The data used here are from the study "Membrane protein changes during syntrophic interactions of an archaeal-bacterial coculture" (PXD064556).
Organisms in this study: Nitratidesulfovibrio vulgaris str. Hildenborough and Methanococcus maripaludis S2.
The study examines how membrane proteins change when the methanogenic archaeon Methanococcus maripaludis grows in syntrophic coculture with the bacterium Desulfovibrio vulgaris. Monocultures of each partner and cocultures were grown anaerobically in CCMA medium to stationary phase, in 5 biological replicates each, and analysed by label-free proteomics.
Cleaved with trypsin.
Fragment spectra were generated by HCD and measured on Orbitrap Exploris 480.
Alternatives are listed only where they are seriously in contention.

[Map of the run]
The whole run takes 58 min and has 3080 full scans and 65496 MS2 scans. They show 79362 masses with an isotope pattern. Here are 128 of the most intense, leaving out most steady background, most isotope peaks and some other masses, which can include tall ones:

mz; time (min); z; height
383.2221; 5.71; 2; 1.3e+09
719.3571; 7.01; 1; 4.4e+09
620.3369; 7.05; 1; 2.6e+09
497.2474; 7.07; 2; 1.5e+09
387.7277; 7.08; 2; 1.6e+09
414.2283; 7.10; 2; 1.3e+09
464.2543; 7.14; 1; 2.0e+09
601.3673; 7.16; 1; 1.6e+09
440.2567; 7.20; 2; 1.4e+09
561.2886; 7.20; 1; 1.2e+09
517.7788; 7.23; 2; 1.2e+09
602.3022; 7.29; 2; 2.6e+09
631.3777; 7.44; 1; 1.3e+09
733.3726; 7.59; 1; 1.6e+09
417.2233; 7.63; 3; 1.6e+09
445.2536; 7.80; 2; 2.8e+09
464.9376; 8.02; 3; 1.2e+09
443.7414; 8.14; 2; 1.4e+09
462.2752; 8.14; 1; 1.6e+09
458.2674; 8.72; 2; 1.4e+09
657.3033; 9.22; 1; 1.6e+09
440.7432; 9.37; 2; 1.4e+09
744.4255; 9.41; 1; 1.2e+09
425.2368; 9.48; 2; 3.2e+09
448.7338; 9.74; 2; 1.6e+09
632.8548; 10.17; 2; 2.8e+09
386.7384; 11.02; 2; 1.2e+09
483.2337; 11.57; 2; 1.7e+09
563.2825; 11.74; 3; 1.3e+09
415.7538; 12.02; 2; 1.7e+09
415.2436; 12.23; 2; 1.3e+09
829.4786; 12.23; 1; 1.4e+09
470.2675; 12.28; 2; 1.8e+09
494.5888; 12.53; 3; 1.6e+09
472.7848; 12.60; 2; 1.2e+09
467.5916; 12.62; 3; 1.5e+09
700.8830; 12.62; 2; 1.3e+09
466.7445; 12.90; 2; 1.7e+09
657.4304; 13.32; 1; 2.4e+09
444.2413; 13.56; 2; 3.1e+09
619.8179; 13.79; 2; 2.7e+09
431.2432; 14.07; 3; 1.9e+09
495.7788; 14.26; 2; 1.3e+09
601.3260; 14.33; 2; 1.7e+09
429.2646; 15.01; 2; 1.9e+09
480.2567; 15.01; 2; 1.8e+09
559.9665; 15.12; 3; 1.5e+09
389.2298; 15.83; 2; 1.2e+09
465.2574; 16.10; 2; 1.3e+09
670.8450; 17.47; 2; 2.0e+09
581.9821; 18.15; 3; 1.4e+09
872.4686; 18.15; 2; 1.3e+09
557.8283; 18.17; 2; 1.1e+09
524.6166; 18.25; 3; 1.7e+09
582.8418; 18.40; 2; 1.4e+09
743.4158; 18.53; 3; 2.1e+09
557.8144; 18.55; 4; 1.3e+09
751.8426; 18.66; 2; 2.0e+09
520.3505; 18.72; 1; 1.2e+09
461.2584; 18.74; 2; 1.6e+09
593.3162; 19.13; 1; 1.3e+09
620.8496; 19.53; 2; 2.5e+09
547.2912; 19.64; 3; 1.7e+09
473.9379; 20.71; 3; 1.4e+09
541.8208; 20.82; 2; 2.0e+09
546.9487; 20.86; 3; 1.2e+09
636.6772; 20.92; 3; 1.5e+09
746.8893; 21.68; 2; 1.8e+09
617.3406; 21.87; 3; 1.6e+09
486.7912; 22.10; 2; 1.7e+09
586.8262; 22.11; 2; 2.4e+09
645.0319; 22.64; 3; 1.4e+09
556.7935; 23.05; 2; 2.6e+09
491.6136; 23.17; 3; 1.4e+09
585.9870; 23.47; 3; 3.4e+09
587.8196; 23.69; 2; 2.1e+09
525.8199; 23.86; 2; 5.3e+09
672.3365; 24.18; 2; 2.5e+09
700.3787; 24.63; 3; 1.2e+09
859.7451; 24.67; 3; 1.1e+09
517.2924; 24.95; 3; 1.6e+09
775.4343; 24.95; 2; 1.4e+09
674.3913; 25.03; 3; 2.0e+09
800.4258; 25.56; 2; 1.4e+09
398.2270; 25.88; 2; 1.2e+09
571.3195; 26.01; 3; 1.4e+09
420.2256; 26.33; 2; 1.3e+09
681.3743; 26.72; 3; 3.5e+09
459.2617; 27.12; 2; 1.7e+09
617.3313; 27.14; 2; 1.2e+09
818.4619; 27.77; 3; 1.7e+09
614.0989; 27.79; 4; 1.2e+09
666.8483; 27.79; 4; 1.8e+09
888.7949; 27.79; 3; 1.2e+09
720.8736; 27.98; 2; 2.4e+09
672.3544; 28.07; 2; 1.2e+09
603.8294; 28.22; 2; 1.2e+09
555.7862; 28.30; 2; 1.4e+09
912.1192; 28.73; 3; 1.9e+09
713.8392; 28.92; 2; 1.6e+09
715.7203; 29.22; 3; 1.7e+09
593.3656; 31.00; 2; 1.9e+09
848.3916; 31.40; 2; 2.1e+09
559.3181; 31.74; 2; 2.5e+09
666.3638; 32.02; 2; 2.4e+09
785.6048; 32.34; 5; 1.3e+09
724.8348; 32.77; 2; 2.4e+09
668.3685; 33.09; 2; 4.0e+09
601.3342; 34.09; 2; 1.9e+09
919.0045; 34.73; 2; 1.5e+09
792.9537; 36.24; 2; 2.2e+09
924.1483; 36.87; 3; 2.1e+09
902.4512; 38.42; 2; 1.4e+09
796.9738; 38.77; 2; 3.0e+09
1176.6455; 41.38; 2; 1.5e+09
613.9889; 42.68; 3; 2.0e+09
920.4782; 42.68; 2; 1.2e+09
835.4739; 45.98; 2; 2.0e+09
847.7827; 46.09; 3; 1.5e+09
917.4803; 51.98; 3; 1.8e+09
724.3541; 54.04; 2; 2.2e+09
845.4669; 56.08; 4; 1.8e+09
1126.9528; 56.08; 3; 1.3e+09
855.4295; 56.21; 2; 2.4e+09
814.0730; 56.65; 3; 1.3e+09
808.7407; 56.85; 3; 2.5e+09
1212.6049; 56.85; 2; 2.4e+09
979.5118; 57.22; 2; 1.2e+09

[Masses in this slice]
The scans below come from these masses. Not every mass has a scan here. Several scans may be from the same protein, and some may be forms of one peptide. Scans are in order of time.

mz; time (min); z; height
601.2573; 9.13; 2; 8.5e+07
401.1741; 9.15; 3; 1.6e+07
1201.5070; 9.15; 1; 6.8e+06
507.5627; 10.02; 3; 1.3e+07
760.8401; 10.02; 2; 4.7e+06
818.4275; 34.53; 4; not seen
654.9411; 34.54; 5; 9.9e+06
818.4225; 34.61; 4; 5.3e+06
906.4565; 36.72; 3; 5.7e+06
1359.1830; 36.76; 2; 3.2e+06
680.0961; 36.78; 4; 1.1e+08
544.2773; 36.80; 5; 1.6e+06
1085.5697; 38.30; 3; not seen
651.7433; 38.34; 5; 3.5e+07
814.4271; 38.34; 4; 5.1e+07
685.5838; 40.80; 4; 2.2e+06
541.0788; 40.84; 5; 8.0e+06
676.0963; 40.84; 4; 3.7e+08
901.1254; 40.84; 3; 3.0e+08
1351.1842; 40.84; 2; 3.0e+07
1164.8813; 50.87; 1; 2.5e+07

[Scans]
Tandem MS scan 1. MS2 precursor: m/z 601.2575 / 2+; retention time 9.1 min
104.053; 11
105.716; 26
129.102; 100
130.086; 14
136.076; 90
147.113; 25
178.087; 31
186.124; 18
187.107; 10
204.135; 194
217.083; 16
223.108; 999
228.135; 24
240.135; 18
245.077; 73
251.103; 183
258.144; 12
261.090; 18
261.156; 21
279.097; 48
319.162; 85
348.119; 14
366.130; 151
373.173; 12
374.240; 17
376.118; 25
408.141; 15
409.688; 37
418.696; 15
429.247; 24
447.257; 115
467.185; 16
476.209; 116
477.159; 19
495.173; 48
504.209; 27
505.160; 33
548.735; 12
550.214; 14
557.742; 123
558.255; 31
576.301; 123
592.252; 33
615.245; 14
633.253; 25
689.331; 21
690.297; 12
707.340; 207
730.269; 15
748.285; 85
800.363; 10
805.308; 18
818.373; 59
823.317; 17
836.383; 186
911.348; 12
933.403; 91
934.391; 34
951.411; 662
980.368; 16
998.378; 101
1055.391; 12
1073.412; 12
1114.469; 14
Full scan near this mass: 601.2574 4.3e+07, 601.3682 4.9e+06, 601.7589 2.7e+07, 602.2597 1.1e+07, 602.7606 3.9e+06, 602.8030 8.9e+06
Peptide call: SYDEMEKDGK
Posterior probability: 99%
Peaks accounted for:
104.05	imm M
129.10	y1-18
130.09	y1-17
136.08	imm Y
147.11	y1
186.12	y2-18
187.11	y2-17
204.14	y2
217.08	internal DE-28
223.11	a2
240.14	internal EK-18
245.08	internal DE
251.10	b2
258.14	internal EK
261.09	internal EM
279.10	internal YD
319.16	y3
348.12	b3-18
366.13	b3
373.17	internal EKD
376.12	internal DEM
408.14	internal YDE
409.69	y7-18^2
418.70	y7^2
429.25	y4-18
447.26	y4
476.21	y8^2
477.16	b4-18
495.17	b4
504.21	internal MEKD
505.16	internal DEME
548.74	y9-18^2
557.74	y9^2
576.30	y5
592.25	prec-18^2
689.33	y6-18
707.34	y6
818.37	y7-18
836.38	y7
933.40	y8-18
934.39	y8-17
951.41	y8
980.37	b8-18
998.38	b8
1055.39	b9
1114.47	y9

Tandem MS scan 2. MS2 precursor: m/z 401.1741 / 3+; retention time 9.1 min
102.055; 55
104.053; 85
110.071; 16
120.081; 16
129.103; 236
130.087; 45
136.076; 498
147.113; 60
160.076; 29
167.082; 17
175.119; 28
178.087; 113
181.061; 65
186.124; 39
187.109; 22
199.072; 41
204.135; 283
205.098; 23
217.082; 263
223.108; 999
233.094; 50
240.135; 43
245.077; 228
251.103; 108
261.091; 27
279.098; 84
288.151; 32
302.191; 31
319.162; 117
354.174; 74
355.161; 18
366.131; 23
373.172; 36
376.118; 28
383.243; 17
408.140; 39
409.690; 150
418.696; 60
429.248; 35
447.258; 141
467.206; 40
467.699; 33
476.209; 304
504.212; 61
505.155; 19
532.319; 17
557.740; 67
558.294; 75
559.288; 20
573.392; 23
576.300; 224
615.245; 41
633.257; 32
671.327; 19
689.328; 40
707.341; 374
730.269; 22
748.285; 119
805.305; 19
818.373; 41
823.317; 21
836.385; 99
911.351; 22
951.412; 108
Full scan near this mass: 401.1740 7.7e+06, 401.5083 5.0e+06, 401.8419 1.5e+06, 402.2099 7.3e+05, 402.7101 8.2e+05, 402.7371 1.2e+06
Same neutral mass as scan 1, at another charge and at about the same time. Recurring here: that scan's y4, y5, y6, y7, y7^2, y8, y8^2 and y9^2.
Peptide call: SYDEMEKDGK
Posterior probability: 99%
Peaks accounted for:
102.06	imm E
104.05	imm M
129.10	y1-18
130.09	y1-17
136.08	imm Y
147.11	y1
186.12	y2-18
187.11	y2-17
204.14	y2
217.08	internal DE-28
223.11	a2
233.09	b2-18
245.08	internal DE
251.10	b2
261.09	internal EM
279.10	internal YD
319.16	y3
354.17	y6^2
355.16	internal EKD-18
366.13	b3
373.17	internal EKD
376.12	internal DEM
408.14	internal YDE
409.69	y7-18^2
418.70	y7^2
429.25	y4-18
447.26	y4
467.21	y8-18^2
467.70	y8-17^2
476.21	y8^2
504.21	internal MEKD
557.74	y9^2
558.29	y5-18
576.30	y5
689.33	y6-18
707.34	y6
818.37	y7-18
836.39	y7
951.41	y8

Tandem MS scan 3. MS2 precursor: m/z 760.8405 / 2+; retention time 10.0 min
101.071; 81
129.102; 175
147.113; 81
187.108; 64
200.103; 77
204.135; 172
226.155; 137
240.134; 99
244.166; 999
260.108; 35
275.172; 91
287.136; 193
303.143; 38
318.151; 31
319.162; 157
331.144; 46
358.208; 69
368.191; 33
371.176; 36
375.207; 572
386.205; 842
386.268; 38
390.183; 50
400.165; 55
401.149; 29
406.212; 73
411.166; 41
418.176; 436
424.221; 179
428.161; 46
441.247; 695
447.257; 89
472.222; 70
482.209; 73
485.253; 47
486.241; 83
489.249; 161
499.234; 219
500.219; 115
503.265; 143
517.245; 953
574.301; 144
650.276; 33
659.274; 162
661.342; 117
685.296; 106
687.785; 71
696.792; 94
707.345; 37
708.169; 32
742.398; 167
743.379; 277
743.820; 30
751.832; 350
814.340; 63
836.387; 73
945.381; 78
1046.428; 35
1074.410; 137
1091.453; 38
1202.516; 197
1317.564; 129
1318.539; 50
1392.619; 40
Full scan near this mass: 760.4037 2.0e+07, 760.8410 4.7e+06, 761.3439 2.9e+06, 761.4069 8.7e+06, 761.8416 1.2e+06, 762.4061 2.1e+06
Against scan 2, this peptide measures about 319.17 Da heavier. Shared peaks include that scan's y1, y2, y3, y4, y6 and y7. Shifted by that mass: scan 2's b3 to 685.30 (b5 here).
Peptide call: YRSYDEMEKDGK
Posterior probability: 99%
Peaks accounted for:
129.10	y1-18
147.11	y1
187.11	y2-17
204.14	y2
303.14	b2-17
319.16	y3
390.18	b3-17
447.26	y4
650.28	b10-18^2
659.27	b10^2
685.30	b5
687.79	b11^2
707.35	y6
751.83	prec-18^2
814.34	b6
836.39	y7
945.38	b7
1046.43	a8
1074.41	b8
1202.52	b9

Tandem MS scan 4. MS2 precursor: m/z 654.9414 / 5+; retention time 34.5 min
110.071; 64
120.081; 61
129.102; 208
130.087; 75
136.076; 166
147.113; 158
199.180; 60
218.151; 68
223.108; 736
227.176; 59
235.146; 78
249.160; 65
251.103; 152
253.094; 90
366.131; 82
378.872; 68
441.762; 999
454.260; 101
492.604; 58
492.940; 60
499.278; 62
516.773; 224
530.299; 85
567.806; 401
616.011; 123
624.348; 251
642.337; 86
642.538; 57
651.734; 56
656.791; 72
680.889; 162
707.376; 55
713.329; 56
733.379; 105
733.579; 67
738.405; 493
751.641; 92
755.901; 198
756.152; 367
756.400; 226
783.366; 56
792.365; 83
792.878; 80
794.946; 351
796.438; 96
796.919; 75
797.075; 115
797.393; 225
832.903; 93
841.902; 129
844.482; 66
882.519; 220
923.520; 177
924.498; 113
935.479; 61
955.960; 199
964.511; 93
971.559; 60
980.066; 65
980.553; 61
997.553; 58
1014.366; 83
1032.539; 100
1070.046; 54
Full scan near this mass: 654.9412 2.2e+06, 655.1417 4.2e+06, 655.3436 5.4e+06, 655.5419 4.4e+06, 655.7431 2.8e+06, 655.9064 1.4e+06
Compared with scan 2, this peptide measures about 2069.17 Da heavier. The peaks in common include scan 2's b2, b3 and y1.
Peptide call: SYDEM(ox)EKDGKILGTVIDILHDPGRSAPVAK
Posterior probability: 99%
Peaks accounted for:
110.07	imm H
129.10	y1-18
130.09	y1-17
136.08	imm Y
147.11	y1
199.18	internal IL-28
218.15	y2
223.11	a2
227.18	internal IL
251.10	b2
253.09	internal HD
366.13	b3
378.87	y11^3
441.76	y9^2
454.26	y13^3
492.60	y14^3
492.94	y14^3 iso1
499.28	y10^2
530.30	y15^3
567.81	y11^2
616.01	y18^3
624.35	y12^2
656.79	b11^2
680.89	y13^2
713.33	b12^2
738.41	y14^2
783.37	b14-18^2
792.37	b14^2
794.95	y15^2
832.90	b15-18^2
841.90	b15^2
844.48	y16^2
882.52	y9
923.52	y18^2
955.96	b17^2
980.07	y19^2
997.55	y10
1014.37	b8

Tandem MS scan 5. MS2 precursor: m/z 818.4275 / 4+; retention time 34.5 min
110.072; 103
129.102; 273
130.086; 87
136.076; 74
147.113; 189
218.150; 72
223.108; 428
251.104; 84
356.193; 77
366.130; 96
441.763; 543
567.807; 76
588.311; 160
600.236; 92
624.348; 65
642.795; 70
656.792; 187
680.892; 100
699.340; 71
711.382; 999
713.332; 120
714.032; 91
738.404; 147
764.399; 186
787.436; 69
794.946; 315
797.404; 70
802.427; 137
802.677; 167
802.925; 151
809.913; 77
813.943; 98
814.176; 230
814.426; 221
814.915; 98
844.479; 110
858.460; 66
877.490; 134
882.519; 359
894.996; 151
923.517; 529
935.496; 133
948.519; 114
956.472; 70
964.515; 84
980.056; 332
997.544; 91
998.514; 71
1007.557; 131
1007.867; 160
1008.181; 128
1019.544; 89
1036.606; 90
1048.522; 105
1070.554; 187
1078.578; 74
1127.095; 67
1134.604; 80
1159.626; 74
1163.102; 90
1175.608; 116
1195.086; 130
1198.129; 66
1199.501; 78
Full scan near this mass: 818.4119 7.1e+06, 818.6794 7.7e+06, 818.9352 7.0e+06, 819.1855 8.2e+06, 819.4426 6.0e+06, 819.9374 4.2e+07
Same neutral mass as scan 4, at another charge and at about the same time. Recurring here: scan 4's y11^2, y12^2, y13^2, y14^2, y15^2, y16^2, y18^2 and y19^2.
Peptide call: SYDEM(ox)EKDGKILGTVIDILHDPGRSAPVAK
Posterior probability: 99%
Peaks accounted for:
110.07	imm H
129.10	y1-18
130.09	y1-17
136.08	imm Y
147.11	y1
218.15	y2
223.11	a2
251.10	b2
366.13	b3
441.76	y9^2
567.81	y11^2
624.35	y12^2
656.79	b11^2
680.89	y13^2
713.33	b12^2
738.40	y14^2
794.95	y15^2
802.43	prec-64^4
802.68	prec-64^4 iso1
802.93	prec-64^4 iso2
814.18	prec-17^4
814.43	prec-17^4 iso1
844.48	y16^2
882.52	y9
895.00	y17^2
923.52	y18^2
980.06	y19^2
997.54	y10
1036.61	y20^2
1134.60	y11
1195.09	b21^2
1199.50	b10

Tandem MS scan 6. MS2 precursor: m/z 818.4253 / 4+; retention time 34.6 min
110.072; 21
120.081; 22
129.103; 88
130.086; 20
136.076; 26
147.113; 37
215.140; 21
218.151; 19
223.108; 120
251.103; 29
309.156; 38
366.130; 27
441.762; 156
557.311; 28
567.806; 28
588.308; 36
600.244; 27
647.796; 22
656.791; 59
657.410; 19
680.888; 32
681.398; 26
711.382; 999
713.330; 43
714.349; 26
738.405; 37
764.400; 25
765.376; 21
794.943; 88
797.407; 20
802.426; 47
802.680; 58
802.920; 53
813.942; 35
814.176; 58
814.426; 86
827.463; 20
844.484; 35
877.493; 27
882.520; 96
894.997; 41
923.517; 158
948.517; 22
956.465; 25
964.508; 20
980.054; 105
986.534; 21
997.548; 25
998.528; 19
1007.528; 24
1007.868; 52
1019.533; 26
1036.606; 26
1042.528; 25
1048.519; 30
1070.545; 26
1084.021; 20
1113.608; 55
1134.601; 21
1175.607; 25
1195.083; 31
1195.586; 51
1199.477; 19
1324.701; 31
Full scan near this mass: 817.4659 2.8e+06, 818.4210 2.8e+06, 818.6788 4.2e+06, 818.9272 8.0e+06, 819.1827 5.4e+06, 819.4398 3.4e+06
Same neutral mass as scan 4, in a different charge state and at about the same time. The peaks in common include scan 4's y10, y11^2, y13^2, y14^2, y15^2, y16^2, y18^2 and y19^2.
Peptide call: SYDEM(ox)EKDGKILGTVIDILHDPGRSAPVAK
Posterior probability: 99%
Peaks accounted for:
110.07	imm H
129.10	y1-18
130.09	y1-17
136.08	imm Y
147.11	y1
218.15	y2
223.11	a2
251.10	b2
366.13	b3
441.76	y9^2
567.81	y11^2
600.24	b10^2
647.80	b11-18^2
656.79	b11^2
680.89	y13^2
713.33	b12^2
738.41	y14^2
794.94	y15^2
802.43	prec-64^4
802.68	prec-64^4 iso1
814.18	prec-17^4
814.43	prec-17^4 iso1
844.48	y16^2
882.52	y9
895.00	y17^2
923.52	y18^2
980.05	y19^2
997.55	y10
1007.53	y28^3
1007.87	y28^3 iso1
1036.61	y20^2
1134.60	y11
1195.08	b21^2
1195.59	b21^2 iso1
1199.48	b10

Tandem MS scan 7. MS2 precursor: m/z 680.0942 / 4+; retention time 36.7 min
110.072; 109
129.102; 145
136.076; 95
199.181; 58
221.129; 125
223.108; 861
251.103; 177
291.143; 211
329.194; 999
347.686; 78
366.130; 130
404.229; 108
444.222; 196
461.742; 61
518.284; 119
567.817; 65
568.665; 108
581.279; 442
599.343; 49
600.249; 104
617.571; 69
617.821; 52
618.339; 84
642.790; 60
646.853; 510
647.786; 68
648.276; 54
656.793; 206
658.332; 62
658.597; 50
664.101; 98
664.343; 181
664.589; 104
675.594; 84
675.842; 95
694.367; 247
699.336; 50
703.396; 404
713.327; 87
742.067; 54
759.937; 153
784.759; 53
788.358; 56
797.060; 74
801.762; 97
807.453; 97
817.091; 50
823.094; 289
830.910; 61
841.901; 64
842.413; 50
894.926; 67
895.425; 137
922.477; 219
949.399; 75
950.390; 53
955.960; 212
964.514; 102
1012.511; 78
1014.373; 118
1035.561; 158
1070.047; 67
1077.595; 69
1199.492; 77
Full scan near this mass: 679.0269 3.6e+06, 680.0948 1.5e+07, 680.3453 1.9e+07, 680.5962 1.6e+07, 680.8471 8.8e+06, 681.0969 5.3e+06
Compared with scan 4, this peptide measures about 553.32 Da lighter. Recurring here: scan 4's b2, b3, b8, b11^2, b12^2, b15^2 and b17^2. Moved by the same mass, divided by the ion's charge: scan 4's y9 to 329.19 (y3 here), y10 to 444.22 (y4 here), y11^2 to 291.14 (y5^2 here), y12^2 to 347.69 (y6^2 here), y13^2 to 404.23 (y7^2 here).
Peptide call: SYDEM(ox)EKDGKILGTVIDILHDPGR
Posterior probability: 99%
Peaks accounted for:
110.07	imm H
136.08	imm Y
223.11	a2
251.10	b2
291.14	y5^2
329.19	y3
347.69	y6^2
366.13	b3
404.23	y7^2
444.22	y4
461.74	y8^2
518.28	y9^2
567.82	y10^2
568.67	y16^3
581.28	y5
600.25	b10^2
617.57	y22^4
617.82	y22^4 iso1
618.34	y11^2
646.85	y12^2
647.79	b11-18^2
648.28	b11-17^2
656.79	b11^2
658.33	y23^4
675.59	prec-18^4
675.84	prec-17^4
694.37	y6
703.40	y13^2
713.33	b12^2
759.94	y14^2
797.06	b21^3
807.45	y7
823.09	y22^3
841.90	b15^2
922.48	y8
955.96	b17^2
1014.37	b8
1035.56	y9
1199.49	b10

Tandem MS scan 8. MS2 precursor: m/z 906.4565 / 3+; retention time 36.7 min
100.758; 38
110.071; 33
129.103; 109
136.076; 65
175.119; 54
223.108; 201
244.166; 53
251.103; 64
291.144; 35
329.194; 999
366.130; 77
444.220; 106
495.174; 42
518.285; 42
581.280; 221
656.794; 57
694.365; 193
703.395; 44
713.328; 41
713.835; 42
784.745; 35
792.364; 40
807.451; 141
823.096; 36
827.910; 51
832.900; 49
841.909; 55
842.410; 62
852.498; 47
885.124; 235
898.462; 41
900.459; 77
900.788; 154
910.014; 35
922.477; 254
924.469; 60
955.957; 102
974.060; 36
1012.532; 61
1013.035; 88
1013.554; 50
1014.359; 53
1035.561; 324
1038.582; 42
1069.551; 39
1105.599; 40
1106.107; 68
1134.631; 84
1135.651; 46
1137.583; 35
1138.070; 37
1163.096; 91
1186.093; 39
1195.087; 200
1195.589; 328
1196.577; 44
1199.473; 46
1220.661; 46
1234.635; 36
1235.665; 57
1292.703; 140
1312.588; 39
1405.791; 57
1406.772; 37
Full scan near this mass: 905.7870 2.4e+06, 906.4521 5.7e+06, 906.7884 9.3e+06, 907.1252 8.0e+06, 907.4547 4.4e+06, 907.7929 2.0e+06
Same neutral mass as scan 7, at another charge and at about the same time. Shared peaks include that scan's y5^2, y6, y7, y8, y9, y9^2, y13^2 and y22^3.
Peptide call: SYDEM(ox)EKDGKILGTVIDILHDPGR
Posterior probability: 99%
Peaks accounted for:
110.07	imm H
136.08	imm Y
175.12	y1
223.11	a2
251.10	b2
291.14	y5^2
329.19	y3
366.13	b3
444.22	y4
495.17	b4
518.29	y9^2
581.28	y5
656.79	b11^2
694.37	y6
703.40	y13^2
713.33	b12^2
713.84	b12^2 iso1
784.75	y21^3
792.36	b14^2
807.45	y7
823.10	y22^3
832.90	b15-18^2
841.91	b15^2
842.41	b15^2 iso1
852.50	y16^2
885.12	prec-64^3
900.46	prec-18^3
900.79	prec-17^3
910.01	y17^2
922.48	y8
955.96	b17^2
974.06	y18^2
1035.56	y9
1038.58	y19^2
1134.63	y10
1137.58	b20^2
1186.09	b21-18^2
1195.09	b21^2
1195.59	b21^2 iso1
1235.67	y11
1292.70	y12
1312.59	b11
1405.79	y13

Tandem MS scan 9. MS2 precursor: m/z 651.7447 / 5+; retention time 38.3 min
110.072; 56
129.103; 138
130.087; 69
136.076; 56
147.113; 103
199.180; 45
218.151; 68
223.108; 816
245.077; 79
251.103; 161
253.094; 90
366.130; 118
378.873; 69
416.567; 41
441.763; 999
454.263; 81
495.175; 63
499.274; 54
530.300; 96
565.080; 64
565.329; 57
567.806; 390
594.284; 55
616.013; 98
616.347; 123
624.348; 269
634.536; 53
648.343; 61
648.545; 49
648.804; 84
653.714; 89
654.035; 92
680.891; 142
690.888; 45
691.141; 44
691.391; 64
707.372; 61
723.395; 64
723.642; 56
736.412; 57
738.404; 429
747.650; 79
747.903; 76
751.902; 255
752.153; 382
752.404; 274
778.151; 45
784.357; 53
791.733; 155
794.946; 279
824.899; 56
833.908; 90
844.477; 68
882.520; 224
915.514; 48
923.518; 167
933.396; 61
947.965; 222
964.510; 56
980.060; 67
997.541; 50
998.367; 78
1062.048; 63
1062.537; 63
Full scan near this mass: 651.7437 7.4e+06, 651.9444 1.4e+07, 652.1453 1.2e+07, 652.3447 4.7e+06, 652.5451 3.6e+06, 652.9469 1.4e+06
Against scan 4, the neutral mass is about 15.98 Da lighter. Recurring here: that scan's y13^3, y14^2, y15^2, y15^3, y16^2, y18^2, y18^3 and y19^2. Moved by the same mass, divided by the ion's charge: that scan's b15^2 to 833.91, b17^2 to 947.97.
Peptide call: SYDEMEKDGKILGTVIDILHDPGRSAPVAK
Posterior probability: 99%
Peaks accounted for:
110.07	imm H
129.10	y1-18
130.09	y1-17
136.08	imm Y
147.11	y1
218.15	y2
223.11	a2
245.08	internal DE
251.10	b2
253.09	internal HD
366.13	b3
378.87	y11^3
416.57	y12^3
441.76	y9^2
454.26	y13^3
495.18	b4
499.27	y10^2
530.30	y15^3
567.81	y11^2
616.01	y18^3
616.35	y18^3 iso1
624.35	y12^2
648.34	prec-17^5
648.55	prec-17^5 iso1
653.71	y19^3
680.89	y13^2
738.40	y14^2
791.73	b21^3
794.95	y15^2
824.90	b15-18^2
833.91	b15^2
844.48	y16^2
882.52	y9
923.52	y18^2
947.97	b17^2
980.06	y19^2
997.54	y10

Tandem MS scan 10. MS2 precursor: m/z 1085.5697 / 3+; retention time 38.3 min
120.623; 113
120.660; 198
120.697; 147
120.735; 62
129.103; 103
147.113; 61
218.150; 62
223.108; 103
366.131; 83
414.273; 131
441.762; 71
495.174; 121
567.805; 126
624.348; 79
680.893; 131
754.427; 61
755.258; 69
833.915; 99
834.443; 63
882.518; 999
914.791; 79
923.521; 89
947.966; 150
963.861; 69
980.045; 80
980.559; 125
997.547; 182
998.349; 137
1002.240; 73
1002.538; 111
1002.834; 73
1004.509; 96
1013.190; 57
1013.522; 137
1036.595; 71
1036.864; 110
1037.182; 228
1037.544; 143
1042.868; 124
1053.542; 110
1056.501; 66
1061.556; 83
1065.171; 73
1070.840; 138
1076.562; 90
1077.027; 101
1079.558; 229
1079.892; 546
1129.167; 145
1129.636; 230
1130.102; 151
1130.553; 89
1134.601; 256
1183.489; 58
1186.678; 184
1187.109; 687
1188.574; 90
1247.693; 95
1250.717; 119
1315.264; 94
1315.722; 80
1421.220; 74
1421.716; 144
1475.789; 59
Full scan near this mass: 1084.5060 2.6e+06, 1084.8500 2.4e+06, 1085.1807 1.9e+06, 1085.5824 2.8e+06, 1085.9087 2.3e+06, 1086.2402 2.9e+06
Same neutral mass as scan 9, at another charge and at about the same time. Shared peaks include that scan's y9, y9^2, y10, y11^2, y12^2, y13^2, y18^2 and y19^2.
Peptide call: SYDEMEKDGKILGTVIDILHDPGRSAPVAK
Posterior probability: 99%
Peaks accounted for:
129.10	y1-18
147.11	y1
218.15	y2
223.11	a2
366.13	b3
414.27	y4
441.76	y9^2
495.17	b4
567.81	y11^2
624.35	y12^2
680.89	y13^2
755.26	b6
833.92	b15^2
882.52	y9
923.52	y18^2
947.97	b17^2
963.86	y27^3
980.05	y19^2
997.55	y10
1004.51	b18^2
1036.60	y20^2
1079.56	prec-18^3
1079.89	prec-17^3
1129.17	y22^2
1134.60	y11
1183.49	b10
1186.68	y23^2
1187.11	b21^2
1247.69	y12
1250.72	y24^2
1421.22	b26^2
1421.72	b26^2 iso1
1475.79	y14

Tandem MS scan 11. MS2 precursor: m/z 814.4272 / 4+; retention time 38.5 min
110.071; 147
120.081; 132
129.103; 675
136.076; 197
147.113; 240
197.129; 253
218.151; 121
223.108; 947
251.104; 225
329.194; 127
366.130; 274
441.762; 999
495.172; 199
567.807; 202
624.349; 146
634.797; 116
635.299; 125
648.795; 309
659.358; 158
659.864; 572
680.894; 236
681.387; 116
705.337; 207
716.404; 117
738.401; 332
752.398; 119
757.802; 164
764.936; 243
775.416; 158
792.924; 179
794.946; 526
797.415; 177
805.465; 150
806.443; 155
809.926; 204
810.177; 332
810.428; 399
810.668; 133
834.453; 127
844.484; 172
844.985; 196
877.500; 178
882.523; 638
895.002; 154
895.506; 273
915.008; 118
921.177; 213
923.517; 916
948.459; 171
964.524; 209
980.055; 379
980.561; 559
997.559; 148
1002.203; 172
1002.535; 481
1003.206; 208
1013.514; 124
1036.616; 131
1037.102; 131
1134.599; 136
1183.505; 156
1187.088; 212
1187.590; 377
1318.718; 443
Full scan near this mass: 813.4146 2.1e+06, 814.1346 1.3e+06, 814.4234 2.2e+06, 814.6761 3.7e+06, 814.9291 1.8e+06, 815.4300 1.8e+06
Same neutral mass as scan 9, in a different charge state and at about the same time. Recurring here: scan 9's y11^2, y12^2, y13^2, y14^2, y15^2, y16^2, y18^2 and y19^2.
Peptide call: SYDEMEKDGKILGTVIDILHDPGRSAPVAK
Posterior probability: 99%
Peaks accounted for:
110.07	imm H
129.10	y1-18
136.08	imm Y
147.11	y1
197.13	internal PV
218.15	y2
223.11	a2
251.10	b2
366.13	b3
441.76	y9^2
495.17	b4
567.81	y11^2
624.35	y12^2
648.80	b11^2
680.89	y13^2
705.34	b12^2
738.40	y14^2
794.95	y15^2
809.93	prec-18^4
810.18	prec-17^4
810.43	prec-17^4 iso1
844.48	y16^2
844.99	y16^2 iso1
882.52	y9
895.00	y17^2
895.51	y17^2 iso1
915.01	y18-17^2
923.52	y18^2
980.06	y19^2
980.56	y19^2 iso1
997.56	y10
1002.20	y28^3
1002.54	y28^3 iso1
1036.62	y20^2
1134.60	y11
1183.51	b10
1187.09	b21^2
1187.59	b21^2 iso1

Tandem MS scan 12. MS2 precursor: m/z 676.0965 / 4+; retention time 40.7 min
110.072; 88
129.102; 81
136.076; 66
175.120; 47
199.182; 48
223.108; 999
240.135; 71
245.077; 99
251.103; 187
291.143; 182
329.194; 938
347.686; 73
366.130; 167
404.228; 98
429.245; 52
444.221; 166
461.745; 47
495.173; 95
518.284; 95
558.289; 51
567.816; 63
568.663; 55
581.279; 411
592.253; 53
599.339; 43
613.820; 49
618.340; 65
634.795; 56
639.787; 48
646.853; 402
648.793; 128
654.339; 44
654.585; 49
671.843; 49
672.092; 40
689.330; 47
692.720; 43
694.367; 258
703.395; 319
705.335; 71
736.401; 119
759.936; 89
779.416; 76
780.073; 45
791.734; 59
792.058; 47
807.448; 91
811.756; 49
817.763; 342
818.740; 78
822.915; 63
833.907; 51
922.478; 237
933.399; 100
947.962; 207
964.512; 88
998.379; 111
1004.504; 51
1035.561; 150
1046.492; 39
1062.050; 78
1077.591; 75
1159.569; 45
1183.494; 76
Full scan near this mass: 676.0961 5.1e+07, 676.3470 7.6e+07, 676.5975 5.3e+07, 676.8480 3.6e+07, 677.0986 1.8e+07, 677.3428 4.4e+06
Against scan 8, this peptide measures about 15.99 Da lighter. Shared peaks include scan 8's y5, y5^2, y6, y7, y8, y9, y9^2 and y13^2. Shifted by that mass, divided by the ion's charge: scan 8's b11^2 to 648.79, b12^2 to 705.34, b15^2 to 833.91, b17^2 to 947.96, y21^3 to 779.42.
Peptide call: SYDEMEKDGKILGTVIDILHDPGR
Posterior probability: 99%
Peaks accounted for:
110.07	imm H
136.08	imm Y
175.12	y1
223.11	a2
245.08	internal DE
251.10	b2
291.14	y5^2
329.19	y3
347.69	y6^2
366.13	b3
404.23	y7^2
429.25	internal KDGK
444.22	y4
461.75	y8^2
495.17	b4
518.28	y9^2
567.82	y10^2
568.66	y16^3
581.28	y5
592.25	b10^2
618.34	y11^2
639.79	b11-18^2
646.85	y12^2
648.79	b11^2
654.34	y23^4
654.59	y23^4 iso1
671.84	prec-17^4
672.09	prec-17^4 iso1
692.72	y19^3
694.37	y6
703.40	y13^2
705.34	b12^2
736.40	y20^3
759.94	y14^2
779.42	y21^3
791.73	b21^3
807.45	y7
817.76	y22^3
833.91	b15^2
922.48	y8
947.96	b17^2
998.38	b8
1004.50	b18^2
1035.56	y9
1183.49	b10

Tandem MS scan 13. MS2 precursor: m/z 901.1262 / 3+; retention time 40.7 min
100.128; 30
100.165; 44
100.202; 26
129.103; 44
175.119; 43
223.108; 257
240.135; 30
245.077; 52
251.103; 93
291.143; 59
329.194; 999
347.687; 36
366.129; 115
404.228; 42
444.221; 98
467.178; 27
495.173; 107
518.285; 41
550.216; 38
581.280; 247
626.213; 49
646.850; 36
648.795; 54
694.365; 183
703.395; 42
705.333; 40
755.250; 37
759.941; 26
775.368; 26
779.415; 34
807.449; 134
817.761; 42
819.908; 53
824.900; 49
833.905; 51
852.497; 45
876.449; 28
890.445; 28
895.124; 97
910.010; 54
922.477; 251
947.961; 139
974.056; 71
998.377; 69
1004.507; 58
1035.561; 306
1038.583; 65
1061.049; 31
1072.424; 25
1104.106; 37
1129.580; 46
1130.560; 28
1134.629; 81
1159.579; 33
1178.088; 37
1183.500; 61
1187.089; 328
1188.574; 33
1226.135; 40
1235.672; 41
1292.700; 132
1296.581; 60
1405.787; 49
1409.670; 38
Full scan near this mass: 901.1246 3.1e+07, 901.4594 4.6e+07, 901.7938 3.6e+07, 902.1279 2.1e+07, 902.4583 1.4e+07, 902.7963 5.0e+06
Same neutral mass as scan 12, at another charge and at about the same time. Shared peaks include that scan's y8, y9, y9^2, y12^2, y13^2, y14^2, y21^3 and y22^3.
Peptide call: SYDEMEKDGKILGTVIDILHDPGR
Posterior probability: 99%
Peaks accounted for:
175.12	y1
223.11	a2
245.08	internal DE
251.10	b2
291.14	y5^2
329.19	y3
347.69	y6^2
366.13	b3
404.23	y7^2
444.22	y4
467.18	a4
495.17	b4
518.29	y9^2
581.28	y5
626.21	b5
646.85	y12^2
648.80	b11^2
694.37	y6
703.40	y13^2
705.33	b12^2
755.25	b6
759.94	y14^2
775.37	b14-18^2
779.42	y21^3
807.45	y7
817.76	y22^3
824.90	b15-18^2
833.91	b15^2
852.50	y16^2
890.45	b16^2
895.12	prec-18^3
910.01	y17^2
922.48	y8
947.96	b17^2
974.06	y18^2
998.38	b8
1004.51	b18^2
1035.56	y9
1038.58	y19^2
1061.05	b19^2
1104.11	y20^2
1129.58	b20^2
1134.63	y10
1178.09	b21-18^2
1183.50	b10
1187.09	b21^2
1226.14	y22^2
1235.67	y11
1292.70	y12
1296.58	b11
1405.79	y13
1409.67	b12

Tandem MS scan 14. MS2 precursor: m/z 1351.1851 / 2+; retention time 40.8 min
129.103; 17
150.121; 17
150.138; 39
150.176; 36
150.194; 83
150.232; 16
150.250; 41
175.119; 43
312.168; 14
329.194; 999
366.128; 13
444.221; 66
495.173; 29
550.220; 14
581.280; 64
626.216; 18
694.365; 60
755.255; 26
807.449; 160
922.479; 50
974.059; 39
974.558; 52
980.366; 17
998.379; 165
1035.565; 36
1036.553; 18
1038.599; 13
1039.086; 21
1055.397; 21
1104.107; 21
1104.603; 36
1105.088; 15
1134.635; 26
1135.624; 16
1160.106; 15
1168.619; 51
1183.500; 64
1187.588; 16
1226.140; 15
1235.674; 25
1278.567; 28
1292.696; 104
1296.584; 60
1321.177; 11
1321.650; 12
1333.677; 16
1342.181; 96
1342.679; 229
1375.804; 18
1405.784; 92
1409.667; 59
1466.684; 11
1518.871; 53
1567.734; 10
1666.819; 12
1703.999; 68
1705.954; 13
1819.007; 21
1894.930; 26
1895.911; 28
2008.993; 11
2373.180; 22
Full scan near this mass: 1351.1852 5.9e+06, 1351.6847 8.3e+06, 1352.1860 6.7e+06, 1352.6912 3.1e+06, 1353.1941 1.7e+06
Same neutral mass as scan 13, at another charge and at about the same time. The peaks in common include that scan's y9, y10, y11, y12, y13, y18^2, y20^2 and y22^2.
Peptide call: SYDEMEKDGKILGTVIDILHDPGR
Posterior probability: 99%
Peaks accounted for:
175.12	y1
312.17	y3-17
329.19	y3
366.13	b3
444.22	y4
495.17	b4
581.28	y5
626.22	b5
694.37	y6
755.26	b6
807.45	y7
922.48	y8
974.06	y18^2
974.56	y18^2 iso1
980.37	b8-18
998.38	b8
1035.57	y9
1055.40	b9
1104.11	y20^2
1104.60	y20^2 iso1
1134.64	y10
1160.11	y21-17^2
1168.62	y21^2
1183.50	b10
1226.14	y22^2
1235.67	y11
1278.57	b11-18
1292.70	y12
1296.58	b11
1342.18	prec-18^2
1342.68	prec-17^2
1405.78	y13
1409.67	b12
1466.68	b13
1518.87	y14
1567.73	b14
1666.82	b15
1704.00	y16
1819.01	y17
1894.93	b17
2373.18	b21

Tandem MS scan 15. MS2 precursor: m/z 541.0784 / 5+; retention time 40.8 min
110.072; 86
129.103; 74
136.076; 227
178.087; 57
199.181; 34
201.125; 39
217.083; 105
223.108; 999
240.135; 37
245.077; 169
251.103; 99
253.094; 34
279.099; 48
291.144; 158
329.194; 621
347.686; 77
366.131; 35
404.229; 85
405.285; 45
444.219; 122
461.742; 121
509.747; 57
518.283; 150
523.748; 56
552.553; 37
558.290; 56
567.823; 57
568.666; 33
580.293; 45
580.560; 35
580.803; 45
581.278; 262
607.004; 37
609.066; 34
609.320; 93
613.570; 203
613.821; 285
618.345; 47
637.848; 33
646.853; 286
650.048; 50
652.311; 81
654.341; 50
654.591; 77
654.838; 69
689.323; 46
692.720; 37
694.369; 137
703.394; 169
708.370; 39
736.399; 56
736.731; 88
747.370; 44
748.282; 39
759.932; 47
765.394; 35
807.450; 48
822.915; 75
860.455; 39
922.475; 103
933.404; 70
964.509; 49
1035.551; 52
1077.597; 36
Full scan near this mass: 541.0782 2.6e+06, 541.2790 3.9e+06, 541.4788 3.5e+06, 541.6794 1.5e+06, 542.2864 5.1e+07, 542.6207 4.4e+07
The same neutral mass as scan 14, in a different charge state and at about the same time. The peaks in common include that scan's b3, y3, y4, y5, y6, y7, y8 and y9.
Peptide call: SYDEMEKDGKILGTVIDILHDPGR
Posterior probability: 99%
Peaks accounted for:
110.07	imm H
136.08	imm Y
201.13	internal TV
217.08	internal DE-28
223.11	a2
245.08	internal DE
251.10	b2
253.09	internal HD
279.10	internal YD
291.14	y5^2
329.19	y3
347.69	y6^2
366.13	b3
404.23	y7^2
444.22	y4
461.74	y8^2
518.28	y9^2
567.82	y10^2
568.67	y16^3
581.28	y5
607.00	y17^3
618.35	y11^2
637.85	y12-18^2
646.85	y12^2
692.72	y19^3
694.37	y6
703.39	y13^2
736.40	y20^3
736.73	y20^3 iso1
759.93	y14^2
807.45	y7
922.48	y8
1035.55	y9

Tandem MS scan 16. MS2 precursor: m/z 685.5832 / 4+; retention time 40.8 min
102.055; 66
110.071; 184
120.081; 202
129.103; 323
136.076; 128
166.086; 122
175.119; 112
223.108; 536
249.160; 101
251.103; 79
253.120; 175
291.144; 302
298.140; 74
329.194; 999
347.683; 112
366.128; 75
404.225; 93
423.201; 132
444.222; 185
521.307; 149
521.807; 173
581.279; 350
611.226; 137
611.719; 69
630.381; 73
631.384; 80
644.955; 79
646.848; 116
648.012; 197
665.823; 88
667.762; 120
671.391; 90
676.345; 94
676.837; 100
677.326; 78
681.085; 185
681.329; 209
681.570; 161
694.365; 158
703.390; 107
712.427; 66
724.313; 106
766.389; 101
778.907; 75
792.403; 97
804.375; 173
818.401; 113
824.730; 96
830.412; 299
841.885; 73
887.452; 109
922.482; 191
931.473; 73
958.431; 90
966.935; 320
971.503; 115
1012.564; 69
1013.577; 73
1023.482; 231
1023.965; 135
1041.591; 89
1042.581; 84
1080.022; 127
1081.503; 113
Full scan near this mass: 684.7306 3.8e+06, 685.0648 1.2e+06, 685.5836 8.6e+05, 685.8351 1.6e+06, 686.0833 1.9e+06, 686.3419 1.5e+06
Relative to scan 12, the neutral mass is about 37.95 Da heavier. The peaks in common include that scan's y5, y5^2, y6, y6^2, y7^2, y8, y12^2 and y13^2. Moved by the same mass, divided by the ion's charge: that scan's b10^2 to 611.23, b11^2 to 667.76, b12^2 to 724.31, b17^2 to 966.94, b18^2 to 1023.48.
Peptide call: SYDEMEKDGKILGTVIDILHDPGR, carrying a calcium ion in place of two protons (+37.947 Da) at an undetermined site
Posterior probability: 90%
Peaks accounted for:
102.06	imm E
110.07	imm H
136.08	imm Y
175.12	y1
223.11	a2
251.10	b2
291.14	y5^2
329.19	y3
347.68	y6^2
366.13	b3
404.23	y7^2
444.22	y4
581.28	y5
611.23	b10^2
644.96	b17^3
646.85	y12^2
667.76	b11^2
676.35	y6-18
677.33	y6-17
681.09	prec-18^4
681.33	prec-17^4
694.37	y6
703.39	y13^2
724.31	b12^2
804.38	b21^3
830.41	y22^3
922.48	y8
958.43	b17-17^2
966.94	b17^2
1023.48	b18^2
1080.02	b19^2

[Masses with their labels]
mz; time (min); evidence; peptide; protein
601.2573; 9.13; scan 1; SYDEMEKDGK; rpl2
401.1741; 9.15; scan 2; SYDEMEKDGK; rpl2
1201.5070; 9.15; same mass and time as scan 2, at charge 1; SYDEMEKDGK; rpl2
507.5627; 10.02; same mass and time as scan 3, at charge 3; YRSYDEMEKDGK; rpl2
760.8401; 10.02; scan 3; YRSYDEMEKDGK; rpl2
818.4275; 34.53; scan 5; SYDEM(ox)EKDGKILGTVIDILHDPGRSAPVAK; rpl2
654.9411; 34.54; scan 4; SYDEM(ox)EKDGKILGTVIDILHDPGRSAPVAK; rpl2
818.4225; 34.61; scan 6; SYDEM(ox)EKDGKILGTVIDILHDPGRSAPVAK; rpl2
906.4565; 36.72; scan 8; SYDEM(ox)EKDGKILGTVIDILHDPGR; rpl2
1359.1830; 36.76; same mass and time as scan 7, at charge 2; SYDEM(ox)EKDGKILGTVIDILHDPGR; rpl2
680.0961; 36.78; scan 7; SYDEM(ox)EKDGKILGTVIDILHDPGR; rpl2
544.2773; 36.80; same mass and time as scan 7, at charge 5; SYDEM(ox)EKDGKILGTVIDILHDPGR; rpl2
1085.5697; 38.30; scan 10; SYDEMEKDGKILGTVIDILHDPGRSAPVAK; rpl2
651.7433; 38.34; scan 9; SYDEMEKDGKILGTVIDILHDPGRSAPVAK; rpl2
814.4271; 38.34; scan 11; SYDEMEKDGKILGTVIDILHDPGRSAPVAK; rpl2
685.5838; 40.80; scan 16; SYDEMEKDGKILGTVIDILHDPGR with a calcium ion in place of two protons (+37.947 Da) (unlocalised); rpl2
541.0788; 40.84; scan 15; SYDEMEKDGKILGTVIDILHDPGR; rpl2
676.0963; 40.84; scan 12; SYDEMEKDGKILGTVIDILHDPGR; rpl2
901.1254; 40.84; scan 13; SYDEMEKDGKILGTVIDILHDPGR; rpl2
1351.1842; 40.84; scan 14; SYDEMEKDGKILGTVIDILHDPGR; rpl2
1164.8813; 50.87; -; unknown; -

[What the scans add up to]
- Scans 1, 2, 3, 4, 5, 6, 7, 8, 9, 10, 11, 12, 13, 14, 15 and 16: 4 peptides of Large ribosomal subunit protein uL2 (rpl2, Q6LX08). These scans cover residues 30-61 of its 240 residues.